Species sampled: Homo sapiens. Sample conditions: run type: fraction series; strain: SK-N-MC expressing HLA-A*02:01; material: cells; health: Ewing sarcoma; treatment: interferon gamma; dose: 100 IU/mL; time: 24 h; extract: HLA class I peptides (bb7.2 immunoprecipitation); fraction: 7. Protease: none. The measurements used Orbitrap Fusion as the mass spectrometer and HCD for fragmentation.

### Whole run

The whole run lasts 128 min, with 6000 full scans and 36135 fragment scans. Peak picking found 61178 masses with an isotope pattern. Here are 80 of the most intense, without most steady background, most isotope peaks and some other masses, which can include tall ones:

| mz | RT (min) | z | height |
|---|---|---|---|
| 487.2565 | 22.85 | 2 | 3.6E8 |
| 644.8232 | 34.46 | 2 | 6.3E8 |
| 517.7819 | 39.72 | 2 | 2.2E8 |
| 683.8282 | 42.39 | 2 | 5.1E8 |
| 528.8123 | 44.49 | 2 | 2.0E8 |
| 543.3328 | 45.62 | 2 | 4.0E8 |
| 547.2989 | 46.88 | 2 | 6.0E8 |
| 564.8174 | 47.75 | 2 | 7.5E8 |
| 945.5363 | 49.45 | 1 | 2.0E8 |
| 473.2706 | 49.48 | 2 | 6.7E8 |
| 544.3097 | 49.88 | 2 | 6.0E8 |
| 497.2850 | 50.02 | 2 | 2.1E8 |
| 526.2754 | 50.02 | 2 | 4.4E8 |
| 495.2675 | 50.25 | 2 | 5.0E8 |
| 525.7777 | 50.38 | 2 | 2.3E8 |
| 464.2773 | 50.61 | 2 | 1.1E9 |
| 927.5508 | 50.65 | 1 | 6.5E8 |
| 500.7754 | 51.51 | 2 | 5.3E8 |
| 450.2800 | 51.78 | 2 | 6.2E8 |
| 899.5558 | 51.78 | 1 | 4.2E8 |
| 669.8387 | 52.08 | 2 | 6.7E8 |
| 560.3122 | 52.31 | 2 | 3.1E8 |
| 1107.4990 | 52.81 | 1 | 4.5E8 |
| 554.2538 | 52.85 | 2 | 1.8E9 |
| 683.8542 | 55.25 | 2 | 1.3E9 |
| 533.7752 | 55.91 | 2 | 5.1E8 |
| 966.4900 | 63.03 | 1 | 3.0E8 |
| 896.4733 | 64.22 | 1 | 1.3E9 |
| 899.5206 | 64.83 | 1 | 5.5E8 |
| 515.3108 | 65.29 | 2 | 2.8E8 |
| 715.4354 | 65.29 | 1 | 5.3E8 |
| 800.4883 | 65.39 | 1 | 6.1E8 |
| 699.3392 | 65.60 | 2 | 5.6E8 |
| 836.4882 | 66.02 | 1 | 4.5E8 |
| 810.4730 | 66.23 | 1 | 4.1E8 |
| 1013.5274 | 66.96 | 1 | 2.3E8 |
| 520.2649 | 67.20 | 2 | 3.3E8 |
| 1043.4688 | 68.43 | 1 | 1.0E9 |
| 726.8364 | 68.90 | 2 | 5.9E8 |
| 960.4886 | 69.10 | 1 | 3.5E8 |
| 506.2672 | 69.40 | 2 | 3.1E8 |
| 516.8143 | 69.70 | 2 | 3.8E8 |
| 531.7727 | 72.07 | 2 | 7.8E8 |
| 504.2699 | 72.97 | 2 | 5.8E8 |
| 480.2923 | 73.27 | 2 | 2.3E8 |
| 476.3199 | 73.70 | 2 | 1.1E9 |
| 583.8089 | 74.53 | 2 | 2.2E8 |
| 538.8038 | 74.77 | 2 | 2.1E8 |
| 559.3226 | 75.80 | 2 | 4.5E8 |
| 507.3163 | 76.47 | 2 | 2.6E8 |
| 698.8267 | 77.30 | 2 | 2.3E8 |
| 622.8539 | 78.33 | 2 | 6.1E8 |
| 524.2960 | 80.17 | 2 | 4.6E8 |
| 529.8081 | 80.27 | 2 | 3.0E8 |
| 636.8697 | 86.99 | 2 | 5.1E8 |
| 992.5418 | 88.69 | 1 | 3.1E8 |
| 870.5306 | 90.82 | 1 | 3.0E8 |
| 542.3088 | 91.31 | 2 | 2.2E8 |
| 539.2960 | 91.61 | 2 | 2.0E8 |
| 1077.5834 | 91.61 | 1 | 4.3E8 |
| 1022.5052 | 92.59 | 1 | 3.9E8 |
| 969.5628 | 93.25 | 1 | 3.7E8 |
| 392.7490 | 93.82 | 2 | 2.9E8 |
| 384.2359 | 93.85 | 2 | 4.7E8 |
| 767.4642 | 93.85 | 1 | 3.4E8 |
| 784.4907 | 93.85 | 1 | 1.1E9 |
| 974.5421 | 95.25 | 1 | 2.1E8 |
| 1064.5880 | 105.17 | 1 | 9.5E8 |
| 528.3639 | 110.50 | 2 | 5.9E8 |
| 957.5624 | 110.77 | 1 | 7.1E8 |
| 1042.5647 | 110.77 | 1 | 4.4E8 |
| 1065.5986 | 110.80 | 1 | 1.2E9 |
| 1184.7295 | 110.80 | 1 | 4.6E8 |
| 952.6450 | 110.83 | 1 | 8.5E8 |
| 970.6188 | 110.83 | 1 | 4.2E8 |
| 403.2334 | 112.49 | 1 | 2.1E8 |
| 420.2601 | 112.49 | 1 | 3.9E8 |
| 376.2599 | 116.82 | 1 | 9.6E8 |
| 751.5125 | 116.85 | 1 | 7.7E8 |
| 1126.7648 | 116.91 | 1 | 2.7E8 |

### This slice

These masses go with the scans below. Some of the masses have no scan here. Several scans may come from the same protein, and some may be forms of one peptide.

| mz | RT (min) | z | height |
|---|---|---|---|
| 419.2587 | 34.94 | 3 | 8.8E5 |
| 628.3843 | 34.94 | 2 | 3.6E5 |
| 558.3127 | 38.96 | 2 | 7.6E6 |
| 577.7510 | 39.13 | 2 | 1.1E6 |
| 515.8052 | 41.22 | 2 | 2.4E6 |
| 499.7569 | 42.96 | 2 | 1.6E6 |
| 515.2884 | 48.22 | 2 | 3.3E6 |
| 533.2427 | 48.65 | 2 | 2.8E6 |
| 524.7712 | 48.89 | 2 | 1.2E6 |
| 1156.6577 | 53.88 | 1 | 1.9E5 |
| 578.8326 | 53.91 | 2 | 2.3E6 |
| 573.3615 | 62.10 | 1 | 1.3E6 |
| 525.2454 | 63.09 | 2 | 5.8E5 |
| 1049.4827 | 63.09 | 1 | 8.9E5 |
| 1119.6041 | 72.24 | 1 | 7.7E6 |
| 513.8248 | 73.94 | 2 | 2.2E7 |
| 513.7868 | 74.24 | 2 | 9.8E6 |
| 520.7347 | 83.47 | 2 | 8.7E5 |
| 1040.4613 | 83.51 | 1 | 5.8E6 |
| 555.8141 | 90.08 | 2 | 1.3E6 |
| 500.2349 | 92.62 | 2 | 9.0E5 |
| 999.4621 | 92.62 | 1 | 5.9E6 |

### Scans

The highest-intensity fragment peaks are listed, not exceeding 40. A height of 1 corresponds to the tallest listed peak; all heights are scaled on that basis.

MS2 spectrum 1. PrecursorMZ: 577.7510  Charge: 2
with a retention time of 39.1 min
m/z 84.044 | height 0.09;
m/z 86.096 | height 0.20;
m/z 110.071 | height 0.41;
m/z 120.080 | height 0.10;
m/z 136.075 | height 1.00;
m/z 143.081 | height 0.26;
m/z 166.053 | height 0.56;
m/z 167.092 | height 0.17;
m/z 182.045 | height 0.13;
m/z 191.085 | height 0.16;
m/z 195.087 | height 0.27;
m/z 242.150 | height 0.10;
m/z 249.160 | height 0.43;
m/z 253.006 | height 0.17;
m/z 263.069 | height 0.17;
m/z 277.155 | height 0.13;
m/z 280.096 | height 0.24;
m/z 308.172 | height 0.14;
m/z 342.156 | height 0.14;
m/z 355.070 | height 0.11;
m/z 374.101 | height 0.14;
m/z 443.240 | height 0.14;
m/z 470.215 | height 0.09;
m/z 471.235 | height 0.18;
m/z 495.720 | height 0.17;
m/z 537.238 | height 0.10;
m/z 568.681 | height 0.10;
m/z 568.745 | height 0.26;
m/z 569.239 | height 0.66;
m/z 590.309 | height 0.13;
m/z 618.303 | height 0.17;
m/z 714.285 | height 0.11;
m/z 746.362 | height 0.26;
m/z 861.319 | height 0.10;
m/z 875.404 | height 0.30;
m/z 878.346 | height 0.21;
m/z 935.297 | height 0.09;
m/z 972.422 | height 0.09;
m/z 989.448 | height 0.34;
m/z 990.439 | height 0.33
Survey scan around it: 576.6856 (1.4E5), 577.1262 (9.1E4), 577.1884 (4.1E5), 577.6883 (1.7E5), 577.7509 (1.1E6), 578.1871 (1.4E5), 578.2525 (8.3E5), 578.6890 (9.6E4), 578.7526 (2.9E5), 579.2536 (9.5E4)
Labelled peaks:
mz,ion
166.053,y1
280.096,y2
878.346,y7
277.155,b2
471.235,b4
618.303,b5
746.362,b6
875.404,b7
989.448,b8
263.069,y2-NH3
861.319,y7-NH3
972.422,b8-NH3
249.160,a2
443.240,a4
590.309,a5
568.745,precursor-H2O++
569.239,precursor-NH3++
167.092,internal GH-CO
195.087,internal GH
308.172,internal LGH
342.156,internal GHF
470.215,internal GHFQ
84.044,imm E-H2O
86.096,imm L/I
110.071,imm H
120.080,imm F
136.075,imm Y
Candidate sequences:
  YLGHFQENM(ox) (confidence 0.99)
Protein: Spatacsin (SPG11, Q96JI7)

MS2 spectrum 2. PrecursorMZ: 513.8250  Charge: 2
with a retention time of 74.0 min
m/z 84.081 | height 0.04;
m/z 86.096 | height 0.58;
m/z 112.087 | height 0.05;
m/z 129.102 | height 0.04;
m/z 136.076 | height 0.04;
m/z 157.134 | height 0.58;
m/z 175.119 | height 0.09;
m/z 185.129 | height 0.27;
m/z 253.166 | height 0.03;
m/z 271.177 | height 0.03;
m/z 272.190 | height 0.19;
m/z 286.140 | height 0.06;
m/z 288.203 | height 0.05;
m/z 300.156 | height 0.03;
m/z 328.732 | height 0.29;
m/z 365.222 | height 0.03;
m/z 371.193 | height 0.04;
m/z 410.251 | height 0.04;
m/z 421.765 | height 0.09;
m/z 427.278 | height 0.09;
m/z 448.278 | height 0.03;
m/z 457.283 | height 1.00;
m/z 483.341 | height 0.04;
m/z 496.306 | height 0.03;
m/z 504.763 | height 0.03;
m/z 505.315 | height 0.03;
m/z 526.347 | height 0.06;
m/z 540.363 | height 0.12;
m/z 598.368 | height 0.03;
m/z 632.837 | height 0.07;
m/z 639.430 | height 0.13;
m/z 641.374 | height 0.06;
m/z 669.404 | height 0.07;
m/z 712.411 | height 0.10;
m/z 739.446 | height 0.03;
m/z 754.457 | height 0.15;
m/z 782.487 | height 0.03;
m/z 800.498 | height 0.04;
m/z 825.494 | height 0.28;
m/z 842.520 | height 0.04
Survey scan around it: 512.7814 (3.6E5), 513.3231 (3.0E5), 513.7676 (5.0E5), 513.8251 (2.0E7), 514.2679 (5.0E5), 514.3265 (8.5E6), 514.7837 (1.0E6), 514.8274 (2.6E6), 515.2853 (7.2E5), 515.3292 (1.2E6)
Labelled peaks:
mz,ion
288.203,y2
328.732,y5++
842.520,y7
421.765,y7++
185.129,b2
371.193,b4
739.446,b7
448.278,b8++
271.177,y2-NH3
427.278,y3-NH3
540.363,y4-NH3
639.430,y5-NH3
754.457,y6-NH3
825.494,y7-NH3
157.134,a2
505.315,precursor-NH3++
286.140,internal ADV
300.156,internal LAD
86.096,imm L/I
112.087,imm R-NH3
Candidate sequences:
  ALADVLRRL (confidence 0.98)
Protein: Echinoderm microtubule-associated protein-like 4 (EML4, Q9HC35)

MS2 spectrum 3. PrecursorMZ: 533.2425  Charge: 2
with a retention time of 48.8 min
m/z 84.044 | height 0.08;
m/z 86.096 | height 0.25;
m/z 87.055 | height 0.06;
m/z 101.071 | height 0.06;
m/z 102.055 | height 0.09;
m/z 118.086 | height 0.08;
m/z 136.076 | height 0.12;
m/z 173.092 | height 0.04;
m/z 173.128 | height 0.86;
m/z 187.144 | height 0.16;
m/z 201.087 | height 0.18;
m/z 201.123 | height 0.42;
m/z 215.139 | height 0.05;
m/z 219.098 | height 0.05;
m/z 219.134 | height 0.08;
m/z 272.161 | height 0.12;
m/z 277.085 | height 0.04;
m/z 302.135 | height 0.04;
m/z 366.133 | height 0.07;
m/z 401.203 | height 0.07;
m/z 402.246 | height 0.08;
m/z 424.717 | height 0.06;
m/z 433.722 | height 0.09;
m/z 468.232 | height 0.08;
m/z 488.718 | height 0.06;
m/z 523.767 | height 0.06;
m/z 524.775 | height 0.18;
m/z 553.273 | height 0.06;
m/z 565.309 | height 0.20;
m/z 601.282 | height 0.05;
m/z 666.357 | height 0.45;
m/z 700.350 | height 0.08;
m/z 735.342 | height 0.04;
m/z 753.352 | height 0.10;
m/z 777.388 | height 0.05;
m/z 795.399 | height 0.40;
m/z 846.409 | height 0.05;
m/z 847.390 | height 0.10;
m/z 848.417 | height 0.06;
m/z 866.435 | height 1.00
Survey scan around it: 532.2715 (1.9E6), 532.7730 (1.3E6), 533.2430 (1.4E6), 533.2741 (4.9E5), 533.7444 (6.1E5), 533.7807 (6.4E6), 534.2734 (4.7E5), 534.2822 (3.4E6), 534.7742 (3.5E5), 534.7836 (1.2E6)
Labelled peaks:
mz,ion
219.098,y2
366.133,y3
215.139,b2
601.282,b5
700.350,b6
847.390,b7
201.087,y2-H2O
302.135,y3-CH4SO
401.203,y4-CH4SO
187.144,a2
84.044,imm E-H2O
86.096,imm L/I
101.071,imm Q
102.055,imm E
Candidate sequences:
  TLQEEVM(ox)EA (confidence 0.99)
Protein: Large ribosomal subunit protein uL24m (MRPL24, Q96A35)

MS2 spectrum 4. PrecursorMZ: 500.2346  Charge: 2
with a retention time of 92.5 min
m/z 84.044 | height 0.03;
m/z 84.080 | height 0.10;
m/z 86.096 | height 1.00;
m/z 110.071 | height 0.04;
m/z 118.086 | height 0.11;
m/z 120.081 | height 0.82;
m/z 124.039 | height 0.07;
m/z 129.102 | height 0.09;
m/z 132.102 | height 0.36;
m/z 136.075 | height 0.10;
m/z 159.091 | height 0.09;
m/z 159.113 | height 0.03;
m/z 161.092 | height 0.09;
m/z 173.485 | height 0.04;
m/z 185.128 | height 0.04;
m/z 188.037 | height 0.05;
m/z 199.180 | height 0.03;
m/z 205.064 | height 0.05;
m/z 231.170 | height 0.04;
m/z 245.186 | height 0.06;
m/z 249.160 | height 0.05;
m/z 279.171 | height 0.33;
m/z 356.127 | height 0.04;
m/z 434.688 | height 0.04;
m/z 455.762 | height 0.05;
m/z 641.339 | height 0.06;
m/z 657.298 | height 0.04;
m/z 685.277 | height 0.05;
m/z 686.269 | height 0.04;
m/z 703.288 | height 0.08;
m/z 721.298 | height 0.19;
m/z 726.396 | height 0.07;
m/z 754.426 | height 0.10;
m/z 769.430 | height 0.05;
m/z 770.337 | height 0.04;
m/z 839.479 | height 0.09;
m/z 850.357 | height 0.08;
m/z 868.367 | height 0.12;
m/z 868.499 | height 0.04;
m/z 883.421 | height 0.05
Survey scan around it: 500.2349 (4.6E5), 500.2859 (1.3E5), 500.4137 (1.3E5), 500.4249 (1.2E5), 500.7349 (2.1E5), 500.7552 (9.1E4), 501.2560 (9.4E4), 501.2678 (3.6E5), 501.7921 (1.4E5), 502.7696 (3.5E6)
Labelled peaks:
mz,ion
132.102,y1
279.171,y2
205.064,b2
721.298,b7
868.367,b8
657.298,b7-CH4SO
703.288,b7-H2O
850.357,b8-H2O
86.096,imm L/I
120.081,imm F
159.091,imm W
Candidate sequences:
  GM(ox)WGSSVFL (confidence 0.90)
Protein: DENN domain-containing protein 4C (DENND4C, Q5VZ89)

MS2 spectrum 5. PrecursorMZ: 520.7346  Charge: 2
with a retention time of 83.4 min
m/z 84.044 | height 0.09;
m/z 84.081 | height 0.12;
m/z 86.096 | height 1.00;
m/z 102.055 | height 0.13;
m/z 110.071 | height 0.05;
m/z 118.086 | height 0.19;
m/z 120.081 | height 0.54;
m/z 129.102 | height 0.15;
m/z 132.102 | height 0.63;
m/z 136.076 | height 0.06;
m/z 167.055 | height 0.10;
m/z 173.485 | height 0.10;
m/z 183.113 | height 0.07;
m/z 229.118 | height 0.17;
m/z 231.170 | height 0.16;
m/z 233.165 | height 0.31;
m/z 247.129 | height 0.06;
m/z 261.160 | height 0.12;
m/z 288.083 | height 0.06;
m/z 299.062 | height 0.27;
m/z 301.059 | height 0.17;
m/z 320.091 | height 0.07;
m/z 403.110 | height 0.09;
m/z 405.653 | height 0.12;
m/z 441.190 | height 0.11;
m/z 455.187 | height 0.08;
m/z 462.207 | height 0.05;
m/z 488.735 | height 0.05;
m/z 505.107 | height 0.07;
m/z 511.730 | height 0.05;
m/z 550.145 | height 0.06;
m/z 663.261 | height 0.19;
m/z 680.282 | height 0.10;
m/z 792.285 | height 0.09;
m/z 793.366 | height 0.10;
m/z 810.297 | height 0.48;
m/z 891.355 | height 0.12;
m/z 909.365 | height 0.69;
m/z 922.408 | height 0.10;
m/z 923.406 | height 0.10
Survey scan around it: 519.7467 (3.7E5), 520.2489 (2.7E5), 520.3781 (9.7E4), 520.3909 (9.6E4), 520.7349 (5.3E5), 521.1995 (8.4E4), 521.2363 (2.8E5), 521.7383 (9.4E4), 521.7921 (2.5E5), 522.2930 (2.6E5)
Labelled peaks:
mz,ion
132.102,y1
231.170,y2
261.160,b2
663.261,b6
810.297,b7
909.365,b8
792.285,b7-H2O
891.355,b8-H2O
233.165,a2
488.735,precursor-CH4SO++
511.730,precursor-H2O++
229.118,internal LD
288.083,internal DDG
320.091,internal GDM(ox)
403.110,internal DDGD
86.096,imm L/I
120.081,imm F
Candidate sequences:
  FLDDGDM(ox)VL (confidence 0.99)
Protein: Zinc finger CCCH domain-containing protein 7A (ZC3H7A, Q8IWR0)

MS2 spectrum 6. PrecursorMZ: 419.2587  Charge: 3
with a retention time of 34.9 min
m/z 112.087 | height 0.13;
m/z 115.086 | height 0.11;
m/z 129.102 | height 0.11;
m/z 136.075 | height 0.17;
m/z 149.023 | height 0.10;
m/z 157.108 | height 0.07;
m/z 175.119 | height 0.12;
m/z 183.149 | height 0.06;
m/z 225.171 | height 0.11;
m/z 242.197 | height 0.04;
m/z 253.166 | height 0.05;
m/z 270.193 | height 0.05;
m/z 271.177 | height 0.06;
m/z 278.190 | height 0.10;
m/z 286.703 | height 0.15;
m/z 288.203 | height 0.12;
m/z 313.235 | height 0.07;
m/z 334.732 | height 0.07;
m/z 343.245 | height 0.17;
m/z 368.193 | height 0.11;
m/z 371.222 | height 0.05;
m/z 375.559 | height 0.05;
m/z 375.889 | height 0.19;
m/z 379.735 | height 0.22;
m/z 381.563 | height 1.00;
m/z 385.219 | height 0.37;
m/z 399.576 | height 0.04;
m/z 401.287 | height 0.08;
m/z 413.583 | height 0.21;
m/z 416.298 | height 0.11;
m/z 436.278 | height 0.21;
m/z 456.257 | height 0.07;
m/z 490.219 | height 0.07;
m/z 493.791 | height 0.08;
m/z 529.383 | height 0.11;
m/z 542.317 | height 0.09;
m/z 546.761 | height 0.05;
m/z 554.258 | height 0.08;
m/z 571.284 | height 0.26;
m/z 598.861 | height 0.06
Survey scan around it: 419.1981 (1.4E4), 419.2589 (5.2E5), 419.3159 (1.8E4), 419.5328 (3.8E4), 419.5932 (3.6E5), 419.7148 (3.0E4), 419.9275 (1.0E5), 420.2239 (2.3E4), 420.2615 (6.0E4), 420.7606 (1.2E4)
Labelled peaks:
mz,ion
288.203,y2
401.287,y3
529.383,y4
343.245,y5++
436.278,y7++
493.791,y8++
270.193,b2
385.219,b3
456.257,b4
571.284,b5
271.177,y2-NH3
334.732,y5-NH3++
253.166,b2-NH3
368.193,b3-NH3
554.258,b5-NH3
242.197,a2
413.583,precursor-NH3+++
112.087,imm R-NH3
Candidate sequences:
  RLDADRKIRL (confidence 0.99)
Protein: YTH domain-containing protein 1 (YTHDC1, Q96MU7)

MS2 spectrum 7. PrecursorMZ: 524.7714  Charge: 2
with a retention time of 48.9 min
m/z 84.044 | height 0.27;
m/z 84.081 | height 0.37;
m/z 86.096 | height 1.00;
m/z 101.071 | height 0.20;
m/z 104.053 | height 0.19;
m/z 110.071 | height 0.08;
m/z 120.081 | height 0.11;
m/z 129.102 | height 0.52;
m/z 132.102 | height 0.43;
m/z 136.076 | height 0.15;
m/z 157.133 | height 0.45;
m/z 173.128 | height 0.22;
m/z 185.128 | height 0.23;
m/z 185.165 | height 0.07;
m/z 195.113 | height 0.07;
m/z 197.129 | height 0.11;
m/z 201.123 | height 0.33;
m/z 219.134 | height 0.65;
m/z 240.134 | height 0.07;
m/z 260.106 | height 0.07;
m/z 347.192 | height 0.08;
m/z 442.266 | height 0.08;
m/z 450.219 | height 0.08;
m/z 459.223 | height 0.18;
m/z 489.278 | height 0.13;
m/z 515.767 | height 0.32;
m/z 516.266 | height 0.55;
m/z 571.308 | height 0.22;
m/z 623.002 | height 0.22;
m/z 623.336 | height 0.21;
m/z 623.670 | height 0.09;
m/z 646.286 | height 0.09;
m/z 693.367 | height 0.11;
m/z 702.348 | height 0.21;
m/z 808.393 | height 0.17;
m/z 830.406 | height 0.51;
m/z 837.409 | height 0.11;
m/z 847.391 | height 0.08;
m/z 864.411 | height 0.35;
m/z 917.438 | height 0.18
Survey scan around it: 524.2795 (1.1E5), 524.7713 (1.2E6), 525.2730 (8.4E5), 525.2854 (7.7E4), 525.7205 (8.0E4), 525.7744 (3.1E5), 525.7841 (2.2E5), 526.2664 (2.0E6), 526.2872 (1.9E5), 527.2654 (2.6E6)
Labelled peaks:
mz,ion
132.102,y1
219.134,y2
347.192,y3
864.411,y7
185.128,b2
442.266,b4
571.308,b5
702.348,b6
830.406,b7
917.438,b8
459.223,b8++
201.123,y2-H2O
847.391,y7-NH3
450.219,b8-H2O++
157.133,a2
515.767,precursor-H2O++
260.106,internal MQ
84.044,imm E-H2O
84.081,imm K-NH3
86.096,imm L/I
101.071,imm Q
104.053,imm M
Candidate sequences:
  ALKEEMQSL (confidence 0.99)
Protein: Junction-mediating and -regulatory protein (JMY, Q8N9B5)

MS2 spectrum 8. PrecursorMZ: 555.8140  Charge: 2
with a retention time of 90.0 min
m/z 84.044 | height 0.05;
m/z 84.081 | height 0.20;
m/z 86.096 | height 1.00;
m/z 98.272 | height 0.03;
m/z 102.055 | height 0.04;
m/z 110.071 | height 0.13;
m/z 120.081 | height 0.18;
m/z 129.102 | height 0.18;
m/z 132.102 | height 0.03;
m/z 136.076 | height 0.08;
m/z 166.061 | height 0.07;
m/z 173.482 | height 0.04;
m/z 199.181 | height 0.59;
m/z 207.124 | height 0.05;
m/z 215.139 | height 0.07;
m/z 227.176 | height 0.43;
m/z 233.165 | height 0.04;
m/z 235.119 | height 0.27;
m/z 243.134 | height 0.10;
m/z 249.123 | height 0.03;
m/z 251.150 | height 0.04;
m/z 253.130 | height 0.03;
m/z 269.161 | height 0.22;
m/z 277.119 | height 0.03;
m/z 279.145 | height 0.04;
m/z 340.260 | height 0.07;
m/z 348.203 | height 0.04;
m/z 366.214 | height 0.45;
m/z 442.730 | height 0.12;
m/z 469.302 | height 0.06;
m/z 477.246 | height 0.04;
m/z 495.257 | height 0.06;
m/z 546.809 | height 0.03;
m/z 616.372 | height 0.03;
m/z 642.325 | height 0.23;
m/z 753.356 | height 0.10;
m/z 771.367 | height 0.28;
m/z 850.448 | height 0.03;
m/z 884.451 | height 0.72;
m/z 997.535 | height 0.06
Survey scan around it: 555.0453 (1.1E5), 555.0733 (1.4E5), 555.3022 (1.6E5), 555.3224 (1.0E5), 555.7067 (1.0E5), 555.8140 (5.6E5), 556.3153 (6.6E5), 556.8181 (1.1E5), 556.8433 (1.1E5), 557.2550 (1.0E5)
Labelled peaks:
mz,ion
132.102,y1
269.161,y2
366.214,y3
495.257,y4
642.325,y5
771.367,y6
884.451,y7
442.730,y7++
997.535,y8
227.176,b2
340.260,b3
469.302,b4
616.372,b5
251.150,y2-H2O
348.203,y3-H2O
477.246,y4-H2O
753.356,y6-H2O
199.181,a2
546.809,precursor-H2O++
207.124,internal PH-CO
215.139,internal LE-CO
235.119,internal PH
243.134,internal LE
249.123,internal EF-CO
277.119,internal EF
84.044,imm E-H2O
86.096,imm L/I
102.055,imm E
110.071,imm H
120.081,imm F
Candidate sequences:
  LLLEFEPHL (confidence 0.99)
Protein: Ras-associating and dilute domain-containing protein (RADIL, Q96JH8)

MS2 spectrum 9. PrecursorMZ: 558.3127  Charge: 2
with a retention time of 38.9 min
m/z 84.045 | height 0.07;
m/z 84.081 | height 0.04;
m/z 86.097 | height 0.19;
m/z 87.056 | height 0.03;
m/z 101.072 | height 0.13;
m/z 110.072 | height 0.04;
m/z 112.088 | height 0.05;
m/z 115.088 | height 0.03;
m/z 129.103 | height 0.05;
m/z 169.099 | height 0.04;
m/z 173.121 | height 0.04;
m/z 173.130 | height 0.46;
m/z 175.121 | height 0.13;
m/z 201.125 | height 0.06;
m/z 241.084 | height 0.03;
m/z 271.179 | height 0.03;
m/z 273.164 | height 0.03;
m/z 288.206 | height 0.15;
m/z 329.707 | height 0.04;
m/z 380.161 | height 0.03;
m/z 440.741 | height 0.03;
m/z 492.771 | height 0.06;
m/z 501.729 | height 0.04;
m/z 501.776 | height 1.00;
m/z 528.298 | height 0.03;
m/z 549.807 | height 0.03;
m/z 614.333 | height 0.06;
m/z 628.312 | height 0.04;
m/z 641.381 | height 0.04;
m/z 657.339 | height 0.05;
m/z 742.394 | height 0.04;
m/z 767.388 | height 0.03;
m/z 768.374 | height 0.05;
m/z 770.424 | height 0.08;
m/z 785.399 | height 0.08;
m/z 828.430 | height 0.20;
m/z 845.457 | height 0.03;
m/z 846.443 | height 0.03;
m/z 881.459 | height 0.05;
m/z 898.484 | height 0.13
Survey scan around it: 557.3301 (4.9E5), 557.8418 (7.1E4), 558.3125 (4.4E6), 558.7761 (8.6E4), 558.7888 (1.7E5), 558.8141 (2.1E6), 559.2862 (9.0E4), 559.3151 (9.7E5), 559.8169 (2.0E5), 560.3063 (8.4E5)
Labelled peaks:
mz,ion
288.206,y2
329.707,y5++
201.125,b2
614.333,b5
828.430,b7
492.771,b8++
271.179,y2-NH3
641.381,y5-NH3
770.424,y6-NH3
898.484,y7-NH3
173.130,a2
549.807,precursor-NH3++
84.045,imm E-H2O
86.097,imm L/I
101.072,imm Q
112.088,imm R-NH3
Candidate sequences:
  SLQERVDRL (confidence 0.98)
Protein: Actin-binding protein WASF1 (WASF1, Q92558)

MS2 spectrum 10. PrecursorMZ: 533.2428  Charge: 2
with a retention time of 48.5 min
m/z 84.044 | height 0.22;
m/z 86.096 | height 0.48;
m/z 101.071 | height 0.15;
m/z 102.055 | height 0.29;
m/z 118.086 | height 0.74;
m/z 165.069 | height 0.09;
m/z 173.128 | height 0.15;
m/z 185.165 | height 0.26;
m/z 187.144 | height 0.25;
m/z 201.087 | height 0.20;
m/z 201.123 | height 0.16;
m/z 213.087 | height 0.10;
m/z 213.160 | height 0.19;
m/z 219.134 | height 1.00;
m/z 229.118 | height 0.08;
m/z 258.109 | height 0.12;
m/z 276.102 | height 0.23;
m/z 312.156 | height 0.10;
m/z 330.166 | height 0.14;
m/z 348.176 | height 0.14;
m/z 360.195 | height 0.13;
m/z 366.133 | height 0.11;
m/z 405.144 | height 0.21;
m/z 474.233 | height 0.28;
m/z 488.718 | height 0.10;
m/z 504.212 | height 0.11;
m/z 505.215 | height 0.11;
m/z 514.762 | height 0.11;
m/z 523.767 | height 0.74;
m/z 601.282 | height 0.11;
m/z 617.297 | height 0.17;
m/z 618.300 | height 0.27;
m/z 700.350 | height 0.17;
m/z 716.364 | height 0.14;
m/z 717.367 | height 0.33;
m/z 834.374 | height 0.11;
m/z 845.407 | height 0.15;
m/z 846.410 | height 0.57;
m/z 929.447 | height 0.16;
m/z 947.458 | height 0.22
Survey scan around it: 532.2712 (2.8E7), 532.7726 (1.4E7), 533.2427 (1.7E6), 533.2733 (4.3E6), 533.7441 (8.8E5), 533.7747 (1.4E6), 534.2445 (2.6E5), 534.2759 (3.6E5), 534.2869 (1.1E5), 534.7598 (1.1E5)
The same precursor as scan 3 and at about the same time. Shared peaks include scan 3's b5, b6 and y3.
Labelled peaks:
mz,ion
366.133,y3
601.282,b5
700.350,b6
201.087,y2-H2O
187.144,a2
84.044,imm E-H2O
86.096,imm L/I
101.071,imm Q
102.055,imm E
Candidate sequences:
  TLQEEVM(ox)EA (confidence 0.90)
Protein: Large ribosomal subunit protein uL24m (MRPL24, Q96A35)
Looks chimeric with: IVM(ox)QEVETV [z=2] - y1 118.086, b2 213.160, y2 219.134, y3 348.176, b3 360.195, b5 617.297, b6 716.364, b7 845.407

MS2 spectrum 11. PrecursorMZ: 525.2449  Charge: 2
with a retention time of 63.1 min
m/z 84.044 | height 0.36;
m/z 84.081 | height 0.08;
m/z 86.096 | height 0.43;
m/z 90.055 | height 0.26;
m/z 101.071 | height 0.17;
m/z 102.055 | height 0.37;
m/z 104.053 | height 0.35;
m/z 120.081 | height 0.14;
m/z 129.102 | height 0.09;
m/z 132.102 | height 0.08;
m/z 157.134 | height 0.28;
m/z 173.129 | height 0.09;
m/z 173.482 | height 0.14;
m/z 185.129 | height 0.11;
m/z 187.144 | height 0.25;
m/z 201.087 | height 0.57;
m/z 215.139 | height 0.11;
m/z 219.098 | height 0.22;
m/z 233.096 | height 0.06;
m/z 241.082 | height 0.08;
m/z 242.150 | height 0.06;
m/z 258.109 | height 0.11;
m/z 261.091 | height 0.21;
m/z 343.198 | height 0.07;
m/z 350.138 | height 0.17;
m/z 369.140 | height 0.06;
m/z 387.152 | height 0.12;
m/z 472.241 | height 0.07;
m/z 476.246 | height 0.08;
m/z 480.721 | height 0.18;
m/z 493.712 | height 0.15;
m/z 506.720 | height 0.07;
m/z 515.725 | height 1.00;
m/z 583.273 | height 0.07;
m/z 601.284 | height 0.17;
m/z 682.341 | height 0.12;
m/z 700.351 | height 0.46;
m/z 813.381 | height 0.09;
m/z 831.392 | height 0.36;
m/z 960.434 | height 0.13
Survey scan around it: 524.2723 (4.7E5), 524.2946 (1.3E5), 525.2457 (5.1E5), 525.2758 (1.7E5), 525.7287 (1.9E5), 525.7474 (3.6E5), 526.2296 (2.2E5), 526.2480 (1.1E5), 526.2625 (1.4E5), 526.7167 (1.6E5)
Relative to scan 3, the neutral mass is about 16.00 Da lighter. The peaks in common include that scan's b2, b5, b6 and y2. Moved by the same mass: that scan's b7 to 831.392, y3 to 350.138.
Labelled peaks:
mz,ion
90.055,y1
219.098,y2
350.138,y3
215.139,b2
343.198,b3
472.241,b4
601.284,b5
700.351,b6
831.392,b7
960.434,b8
201.087,y2-H2O
583.273,b5-H2O
682.341,b6-H2O
813.381,b7-H2O
187.144,a2
233.096,internal ME-CO
242.150,internal LQ
258.109,internal QE
261.091,internal ME
369.140,internal QEE-H2O
387.152,internal QEE
84.044,imm E-H2O
86.096,imm L/I
101.071,imm Q
102.055,imm E
104.053,imm M
Candidate sequences:
  TLQEEVMEA (confidence 0.99)
Protein: Large ribosomal subunit protein uL24m (MRPL24, Q96A35)

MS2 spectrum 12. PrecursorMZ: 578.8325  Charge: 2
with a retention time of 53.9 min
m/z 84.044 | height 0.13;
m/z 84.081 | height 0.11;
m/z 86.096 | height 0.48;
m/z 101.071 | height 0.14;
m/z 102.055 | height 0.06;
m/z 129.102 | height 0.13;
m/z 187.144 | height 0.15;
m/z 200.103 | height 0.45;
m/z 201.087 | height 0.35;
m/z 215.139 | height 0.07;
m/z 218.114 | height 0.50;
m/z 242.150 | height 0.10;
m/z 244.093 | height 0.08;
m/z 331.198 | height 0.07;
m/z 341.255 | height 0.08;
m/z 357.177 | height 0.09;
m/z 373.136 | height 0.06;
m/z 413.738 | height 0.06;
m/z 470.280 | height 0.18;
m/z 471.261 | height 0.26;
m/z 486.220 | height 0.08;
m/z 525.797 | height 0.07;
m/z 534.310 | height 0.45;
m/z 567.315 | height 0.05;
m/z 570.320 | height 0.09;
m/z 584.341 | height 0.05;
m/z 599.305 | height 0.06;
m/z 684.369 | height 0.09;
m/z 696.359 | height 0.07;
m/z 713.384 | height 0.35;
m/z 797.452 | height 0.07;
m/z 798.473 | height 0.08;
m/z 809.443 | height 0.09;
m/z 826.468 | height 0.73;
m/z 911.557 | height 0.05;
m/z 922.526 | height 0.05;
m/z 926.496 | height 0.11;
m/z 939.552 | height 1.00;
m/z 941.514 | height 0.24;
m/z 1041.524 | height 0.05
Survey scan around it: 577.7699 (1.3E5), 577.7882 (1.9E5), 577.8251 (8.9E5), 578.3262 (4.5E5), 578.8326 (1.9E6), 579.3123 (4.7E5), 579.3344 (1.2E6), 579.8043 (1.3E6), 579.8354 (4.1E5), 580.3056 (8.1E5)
Labelled peaks:
mz,ion
218.114,y2
331.198,y3
341.255,b3
584.341,b5
713.384,b6
826.468,b7
413.738,b7++
939.552,b8
470.280,b8++
534.310,b9++
200.103,y2-H2O
201.087,y2-NH3
567.315,b5-NH3
696.359,b6-NH3
809.443,b7-NH3
922.526,b8-NH3
525.797,b9-NH3++
798.473,a7
911.557,a8
570.320,precursor-NH3++
242.150,internal IQ
244.093,internal EN
357.177,internal IEN
373.136,internal ENE
486.220,internal IENE
84.044,imm E-H2O
84.081,imm K-NH3
86.096,imm L/I
101.071,imm Q
102.055,imm E
Candidate sequences:
  KVIENELIQA (confidence 0.99)
Protein: T-cell activation inhibitor, mitochondrial (TCAIM, Q8N3R3)

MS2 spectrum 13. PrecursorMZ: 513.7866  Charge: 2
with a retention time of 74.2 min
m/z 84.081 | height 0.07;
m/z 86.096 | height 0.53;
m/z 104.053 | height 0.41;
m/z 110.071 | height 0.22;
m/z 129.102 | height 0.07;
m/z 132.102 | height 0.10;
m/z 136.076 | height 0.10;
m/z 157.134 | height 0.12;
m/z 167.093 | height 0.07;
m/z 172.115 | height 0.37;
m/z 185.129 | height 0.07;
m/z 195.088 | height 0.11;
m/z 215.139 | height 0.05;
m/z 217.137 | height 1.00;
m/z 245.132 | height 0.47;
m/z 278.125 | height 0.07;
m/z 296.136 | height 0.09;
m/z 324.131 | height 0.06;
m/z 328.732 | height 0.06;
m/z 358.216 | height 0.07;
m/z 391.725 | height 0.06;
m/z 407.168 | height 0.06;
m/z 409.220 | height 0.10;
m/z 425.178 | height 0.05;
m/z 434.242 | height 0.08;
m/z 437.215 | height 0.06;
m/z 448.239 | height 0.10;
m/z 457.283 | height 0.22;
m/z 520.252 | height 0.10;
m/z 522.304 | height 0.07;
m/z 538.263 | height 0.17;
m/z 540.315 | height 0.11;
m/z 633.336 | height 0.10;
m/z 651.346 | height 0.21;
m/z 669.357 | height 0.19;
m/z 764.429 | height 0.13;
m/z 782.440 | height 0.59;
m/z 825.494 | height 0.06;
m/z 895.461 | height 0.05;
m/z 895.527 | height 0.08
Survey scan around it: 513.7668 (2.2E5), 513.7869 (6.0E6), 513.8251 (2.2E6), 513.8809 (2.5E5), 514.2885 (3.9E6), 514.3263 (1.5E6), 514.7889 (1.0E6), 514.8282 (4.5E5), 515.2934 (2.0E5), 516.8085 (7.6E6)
Labelled peaks:
mz,ion
132.102,y1
540.315,y5
669.357,y6
782.440,y7
391.725,y7++
895.527,y8
245.132,b2
358.216,b3
448.239,b8++
215.139,y2-H2O
522.304,y5-H2O
651.346,y6-H2O
764.429,y7-H2O
217.137,a2
167.093,internal HG-CO
195.088,internal HG
324.131,internal EHG
409.220,internal HGIT
437.215,internal LEHG
86.096,imm L/I
104.053,imm M
110.071,imm H
Candidate sequences:
  MLLEHGITL (confidence 0.50)
  MLLEGHTLL (confidence 0.40)
Protein: 1-phosphatidylinositol 3-phosphate 5-kinase (PIKFYVE, Q9Y2I7), if the peptide is right

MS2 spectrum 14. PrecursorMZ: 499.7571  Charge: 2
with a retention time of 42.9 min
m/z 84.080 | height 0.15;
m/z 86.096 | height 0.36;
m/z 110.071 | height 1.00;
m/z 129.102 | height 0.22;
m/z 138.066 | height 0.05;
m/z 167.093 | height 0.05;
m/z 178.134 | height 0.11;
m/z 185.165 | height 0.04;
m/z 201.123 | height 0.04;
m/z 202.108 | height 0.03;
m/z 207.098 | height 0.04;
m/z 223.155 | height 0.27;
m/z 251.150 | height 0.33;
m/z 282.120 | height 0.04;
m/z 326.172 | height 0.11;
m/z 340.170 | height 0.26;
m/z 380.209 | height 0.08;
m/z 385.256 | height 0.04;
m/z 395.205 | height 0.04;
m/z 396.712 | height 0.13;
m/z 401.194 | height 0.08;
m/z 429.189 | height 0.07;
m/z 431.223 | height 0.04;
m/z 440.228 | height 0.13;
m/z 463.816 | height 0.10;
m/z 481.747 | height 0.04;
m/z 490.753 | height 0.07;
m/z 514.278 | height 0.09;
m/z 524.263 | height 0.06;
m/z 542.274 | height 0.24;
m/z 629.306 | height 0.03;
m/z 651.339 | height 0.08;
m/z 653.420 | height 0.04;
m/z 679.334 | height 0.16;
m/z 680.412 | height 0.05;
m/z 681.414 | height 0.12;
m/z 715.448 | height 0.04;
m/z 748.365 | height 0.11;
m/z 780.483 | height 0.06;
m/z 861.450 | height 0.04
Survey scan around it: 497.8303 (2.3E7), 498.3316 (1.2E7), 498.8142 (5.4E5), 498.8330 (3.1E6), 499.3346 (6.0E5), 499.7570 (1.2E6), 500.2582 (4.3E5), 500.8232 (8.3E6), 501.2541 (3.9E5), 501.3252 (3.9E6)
Labelled peaks:
mz,ion
207.098,y2
748.365,y7
861.450,y8
431.223,y8++
251.150,b2
542.274,b5
679.334,b6
340.170,b6++
396.712,b7++
440.228,b8++
380.209,b3-H2O
524.263,b5-H2O
223.155,a2
514.278,a5
651.339,a6
490.753,precursor-H2O++
201.123,internal LS
282.120,internal SGH
395.205,internal SGHL
429.189,internal FSGH
86.096,imm L/I
110.071,imm H
Candidate sequences:
  HLFSGHLST (confidence 0.99)
Protein: AP-5 complex subunit zeta-1 (AP5Z1, O43299)

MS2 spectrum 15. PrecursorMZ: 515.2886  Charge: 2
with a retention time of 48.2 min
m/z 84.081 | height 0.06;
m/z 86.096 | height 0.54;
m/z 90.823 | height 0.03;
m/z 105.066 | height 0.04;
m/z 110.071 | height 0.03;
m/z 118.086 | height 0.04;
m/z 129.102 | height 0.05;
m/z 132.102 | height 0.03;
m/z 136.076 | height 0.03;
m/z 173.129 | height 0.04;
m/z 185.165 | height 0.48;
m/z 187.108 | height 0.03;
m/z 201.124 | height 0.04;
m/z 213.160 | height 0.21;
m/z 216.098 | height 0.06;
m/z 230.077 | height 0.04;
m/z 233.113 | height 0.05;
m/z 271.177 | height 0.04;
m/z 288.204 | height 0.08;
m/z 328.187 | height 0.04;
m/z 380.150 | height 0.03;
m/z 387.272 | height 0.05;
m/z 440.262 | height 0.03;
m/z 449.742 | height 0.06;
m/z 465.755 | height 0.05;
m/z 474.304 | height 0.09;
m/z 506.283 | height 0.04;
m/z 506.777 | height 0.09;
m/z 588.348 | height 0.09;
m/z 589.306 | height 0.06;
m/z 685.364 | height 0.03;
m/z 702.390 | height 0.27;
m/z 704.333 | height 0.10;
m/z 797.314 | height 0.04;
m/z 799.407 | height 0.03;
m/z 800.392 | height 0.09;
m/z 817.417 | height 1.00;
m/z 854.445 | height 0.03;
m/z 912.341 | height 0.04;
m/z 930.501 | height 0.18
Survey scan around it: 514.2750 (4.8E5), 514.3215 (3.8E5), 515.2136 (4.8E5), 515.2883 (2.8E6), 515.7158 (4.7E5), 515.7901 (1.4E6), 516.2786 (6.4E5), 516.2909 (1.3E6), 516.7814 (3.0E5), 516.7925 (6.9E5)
Labelled peaks:
mz,ion
132.102,y1
288.204,y2
387.272,y3
474.304,y4
588.348,y5
702.390,y6
817.417,y7
930.501,y8
465.755,y8++
213.160,b2
328.187,b3
449.742,b8++
271.177,y2-NH3
685.364,y6-NH3
799.407,y7-H2O
800.392,y7-NH3
185.165,a2
506.283,precursor-H2O++
506.777,precursor-NH3++
187.108,internal SV
230.077,internal DN
86.096,imm L/I
Candidate sequences:
  VLDNNSVRL (confidence 0.99)
Protein: Mitochondrial ubiquitin ligase activator of NFKB 1 (MUL1, Q969V5)

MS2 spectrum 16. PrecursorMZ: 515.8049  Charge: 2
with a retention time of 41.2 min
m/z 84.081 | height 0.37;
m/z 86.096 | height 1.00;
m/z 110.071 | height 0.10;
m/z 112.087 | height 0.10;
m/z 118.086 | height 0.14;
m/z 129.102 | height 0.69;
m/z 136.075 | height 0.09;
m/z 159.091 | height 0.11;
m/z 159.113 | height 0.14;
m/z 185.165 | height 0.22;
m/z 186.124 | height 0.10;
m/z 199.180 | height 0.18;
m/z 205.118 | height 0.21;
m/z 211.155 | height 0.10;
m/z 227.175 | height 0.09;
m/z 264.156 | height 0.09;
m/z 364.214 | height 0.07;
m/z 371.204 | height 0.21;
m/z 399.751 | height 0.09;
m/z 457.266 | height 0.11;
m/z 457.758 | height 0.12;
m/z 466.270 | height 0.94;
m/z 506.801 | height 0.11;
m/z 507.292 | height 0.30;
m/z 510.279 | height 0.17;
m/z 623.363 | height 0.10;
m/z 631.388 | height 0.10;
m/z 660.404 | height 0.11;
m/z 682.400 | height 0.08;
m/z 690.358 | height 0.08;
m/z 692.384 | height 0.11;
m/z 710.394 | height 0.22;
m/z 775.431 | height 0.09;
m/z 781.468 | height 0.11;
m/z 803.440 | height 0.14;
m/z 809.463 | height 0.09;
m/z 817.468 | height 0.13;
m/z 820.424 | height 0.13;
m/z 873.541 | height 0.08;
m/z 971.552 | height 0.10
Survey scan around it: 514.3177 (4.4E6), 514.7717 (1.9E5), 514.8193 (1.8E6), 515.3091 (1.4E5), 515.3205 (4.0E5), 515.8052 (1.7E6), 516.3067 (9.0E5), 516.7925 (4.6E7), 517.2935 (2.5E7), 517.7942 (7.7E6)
Labelled peaks:
mz,ion
118.086,y1
205.118,y2
660.404,y6
775.431,y7
371.204,b3
264.156,b4++
364.214,b6++
457.266,b8++
510.279,b4-NH3
623.363,b5-NH3
710.394,b6-NH3
809.463,b7-NH3
506.801,precursor-H2O++
507.292,precursor-NH3++
86.096,imm L/I
112.087,imm R-NH3
Candidate sequences:
  RVDRLSVSV (confidence 0.99)
Protein: Actin-binding protein WASF1 (WASF1, Q92558)

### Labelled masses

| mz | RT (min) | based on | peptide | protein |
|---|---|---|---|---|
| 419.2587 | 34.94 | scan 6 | RLDADRKIRL | YTHDC1 |
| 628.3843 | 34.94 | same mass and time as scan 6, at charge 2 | RLDADRKIRL | YTHDC1 |
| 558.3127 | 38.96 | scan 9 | SLQERVDRL | WASF1 |
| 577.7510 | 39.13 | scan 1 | YLGHFQENM(ox) | SPG11 |
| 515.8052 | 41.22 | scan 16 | RVDRLSVSV | WASF1 |
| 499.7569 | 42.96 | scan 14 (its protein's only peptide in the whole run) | HLFSGHLST | AP5Z1 (rests on one peptide) |
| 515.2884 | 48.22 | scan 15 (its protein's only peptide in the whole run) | VLDNNSVRL | MUL1 (rests on one peptide) |
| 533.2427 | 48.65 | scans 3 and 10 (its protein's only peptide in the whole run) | TLQEEVM(ox)EA | MRPL24 (rests on one peptide) |
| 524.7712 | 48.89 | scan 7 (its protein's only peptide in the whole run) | ALKEEMQSL | JMY (rests on one peptide) |
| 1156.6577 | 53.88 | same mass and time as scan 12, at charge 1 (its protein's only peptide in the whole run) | KVIENELIQA | TCAIM (rests on one peptide) |
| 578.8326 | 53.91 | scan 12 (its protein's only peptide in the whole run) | KVIENELIQA | TCAIM (rests on one peptide) |
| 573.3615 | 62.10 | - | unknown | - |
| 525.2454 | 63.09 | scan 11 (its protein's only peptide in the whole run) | TLQEEVMEA | MRPL24 (rests on one peptide) |
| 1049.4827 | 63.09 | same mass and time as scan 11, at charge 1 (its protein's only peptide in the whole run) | TLQEEVMEA | MRPL24 (rests on one peptide) |
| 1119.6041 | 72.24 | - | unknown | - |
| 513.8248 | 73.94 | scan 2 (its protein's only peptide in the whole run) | ALADVLRRL | EML4 (rests on one peptide) |
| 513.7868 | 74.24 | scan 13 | MLLEHGITL (only a guess) | PIKFYVE, if the peptide is right |
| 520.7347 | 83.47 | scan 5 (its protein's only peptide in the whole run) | FLDDGDM(ox)VL | ZC3H7A (rests on one peptide) |
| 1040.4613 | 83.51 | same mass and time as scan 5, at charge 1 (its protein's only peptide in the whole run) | FLDDGDM(ox)VL | ZC3H7A (rests on one peptide) |
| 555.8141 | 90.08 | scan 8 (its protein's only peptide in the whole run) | LLLEFEPHL | RADIL (rests on one peptide) |
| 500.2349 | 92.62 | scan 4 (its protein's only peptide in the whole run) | GM(ox)WGSSVFL | DENND4C (rests on one peptide) |
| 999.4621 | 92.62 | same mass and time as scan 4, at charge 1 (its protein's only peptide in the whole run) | GM(ox)WGSSVFL | DENND4C (rests on one peptide) |

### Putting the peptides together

- Scans 9 and 16: 2 peptides of Actin-binding protein WASF1 (WASF1, Q92558). These scans cover residues 68-80 of its 559 residues.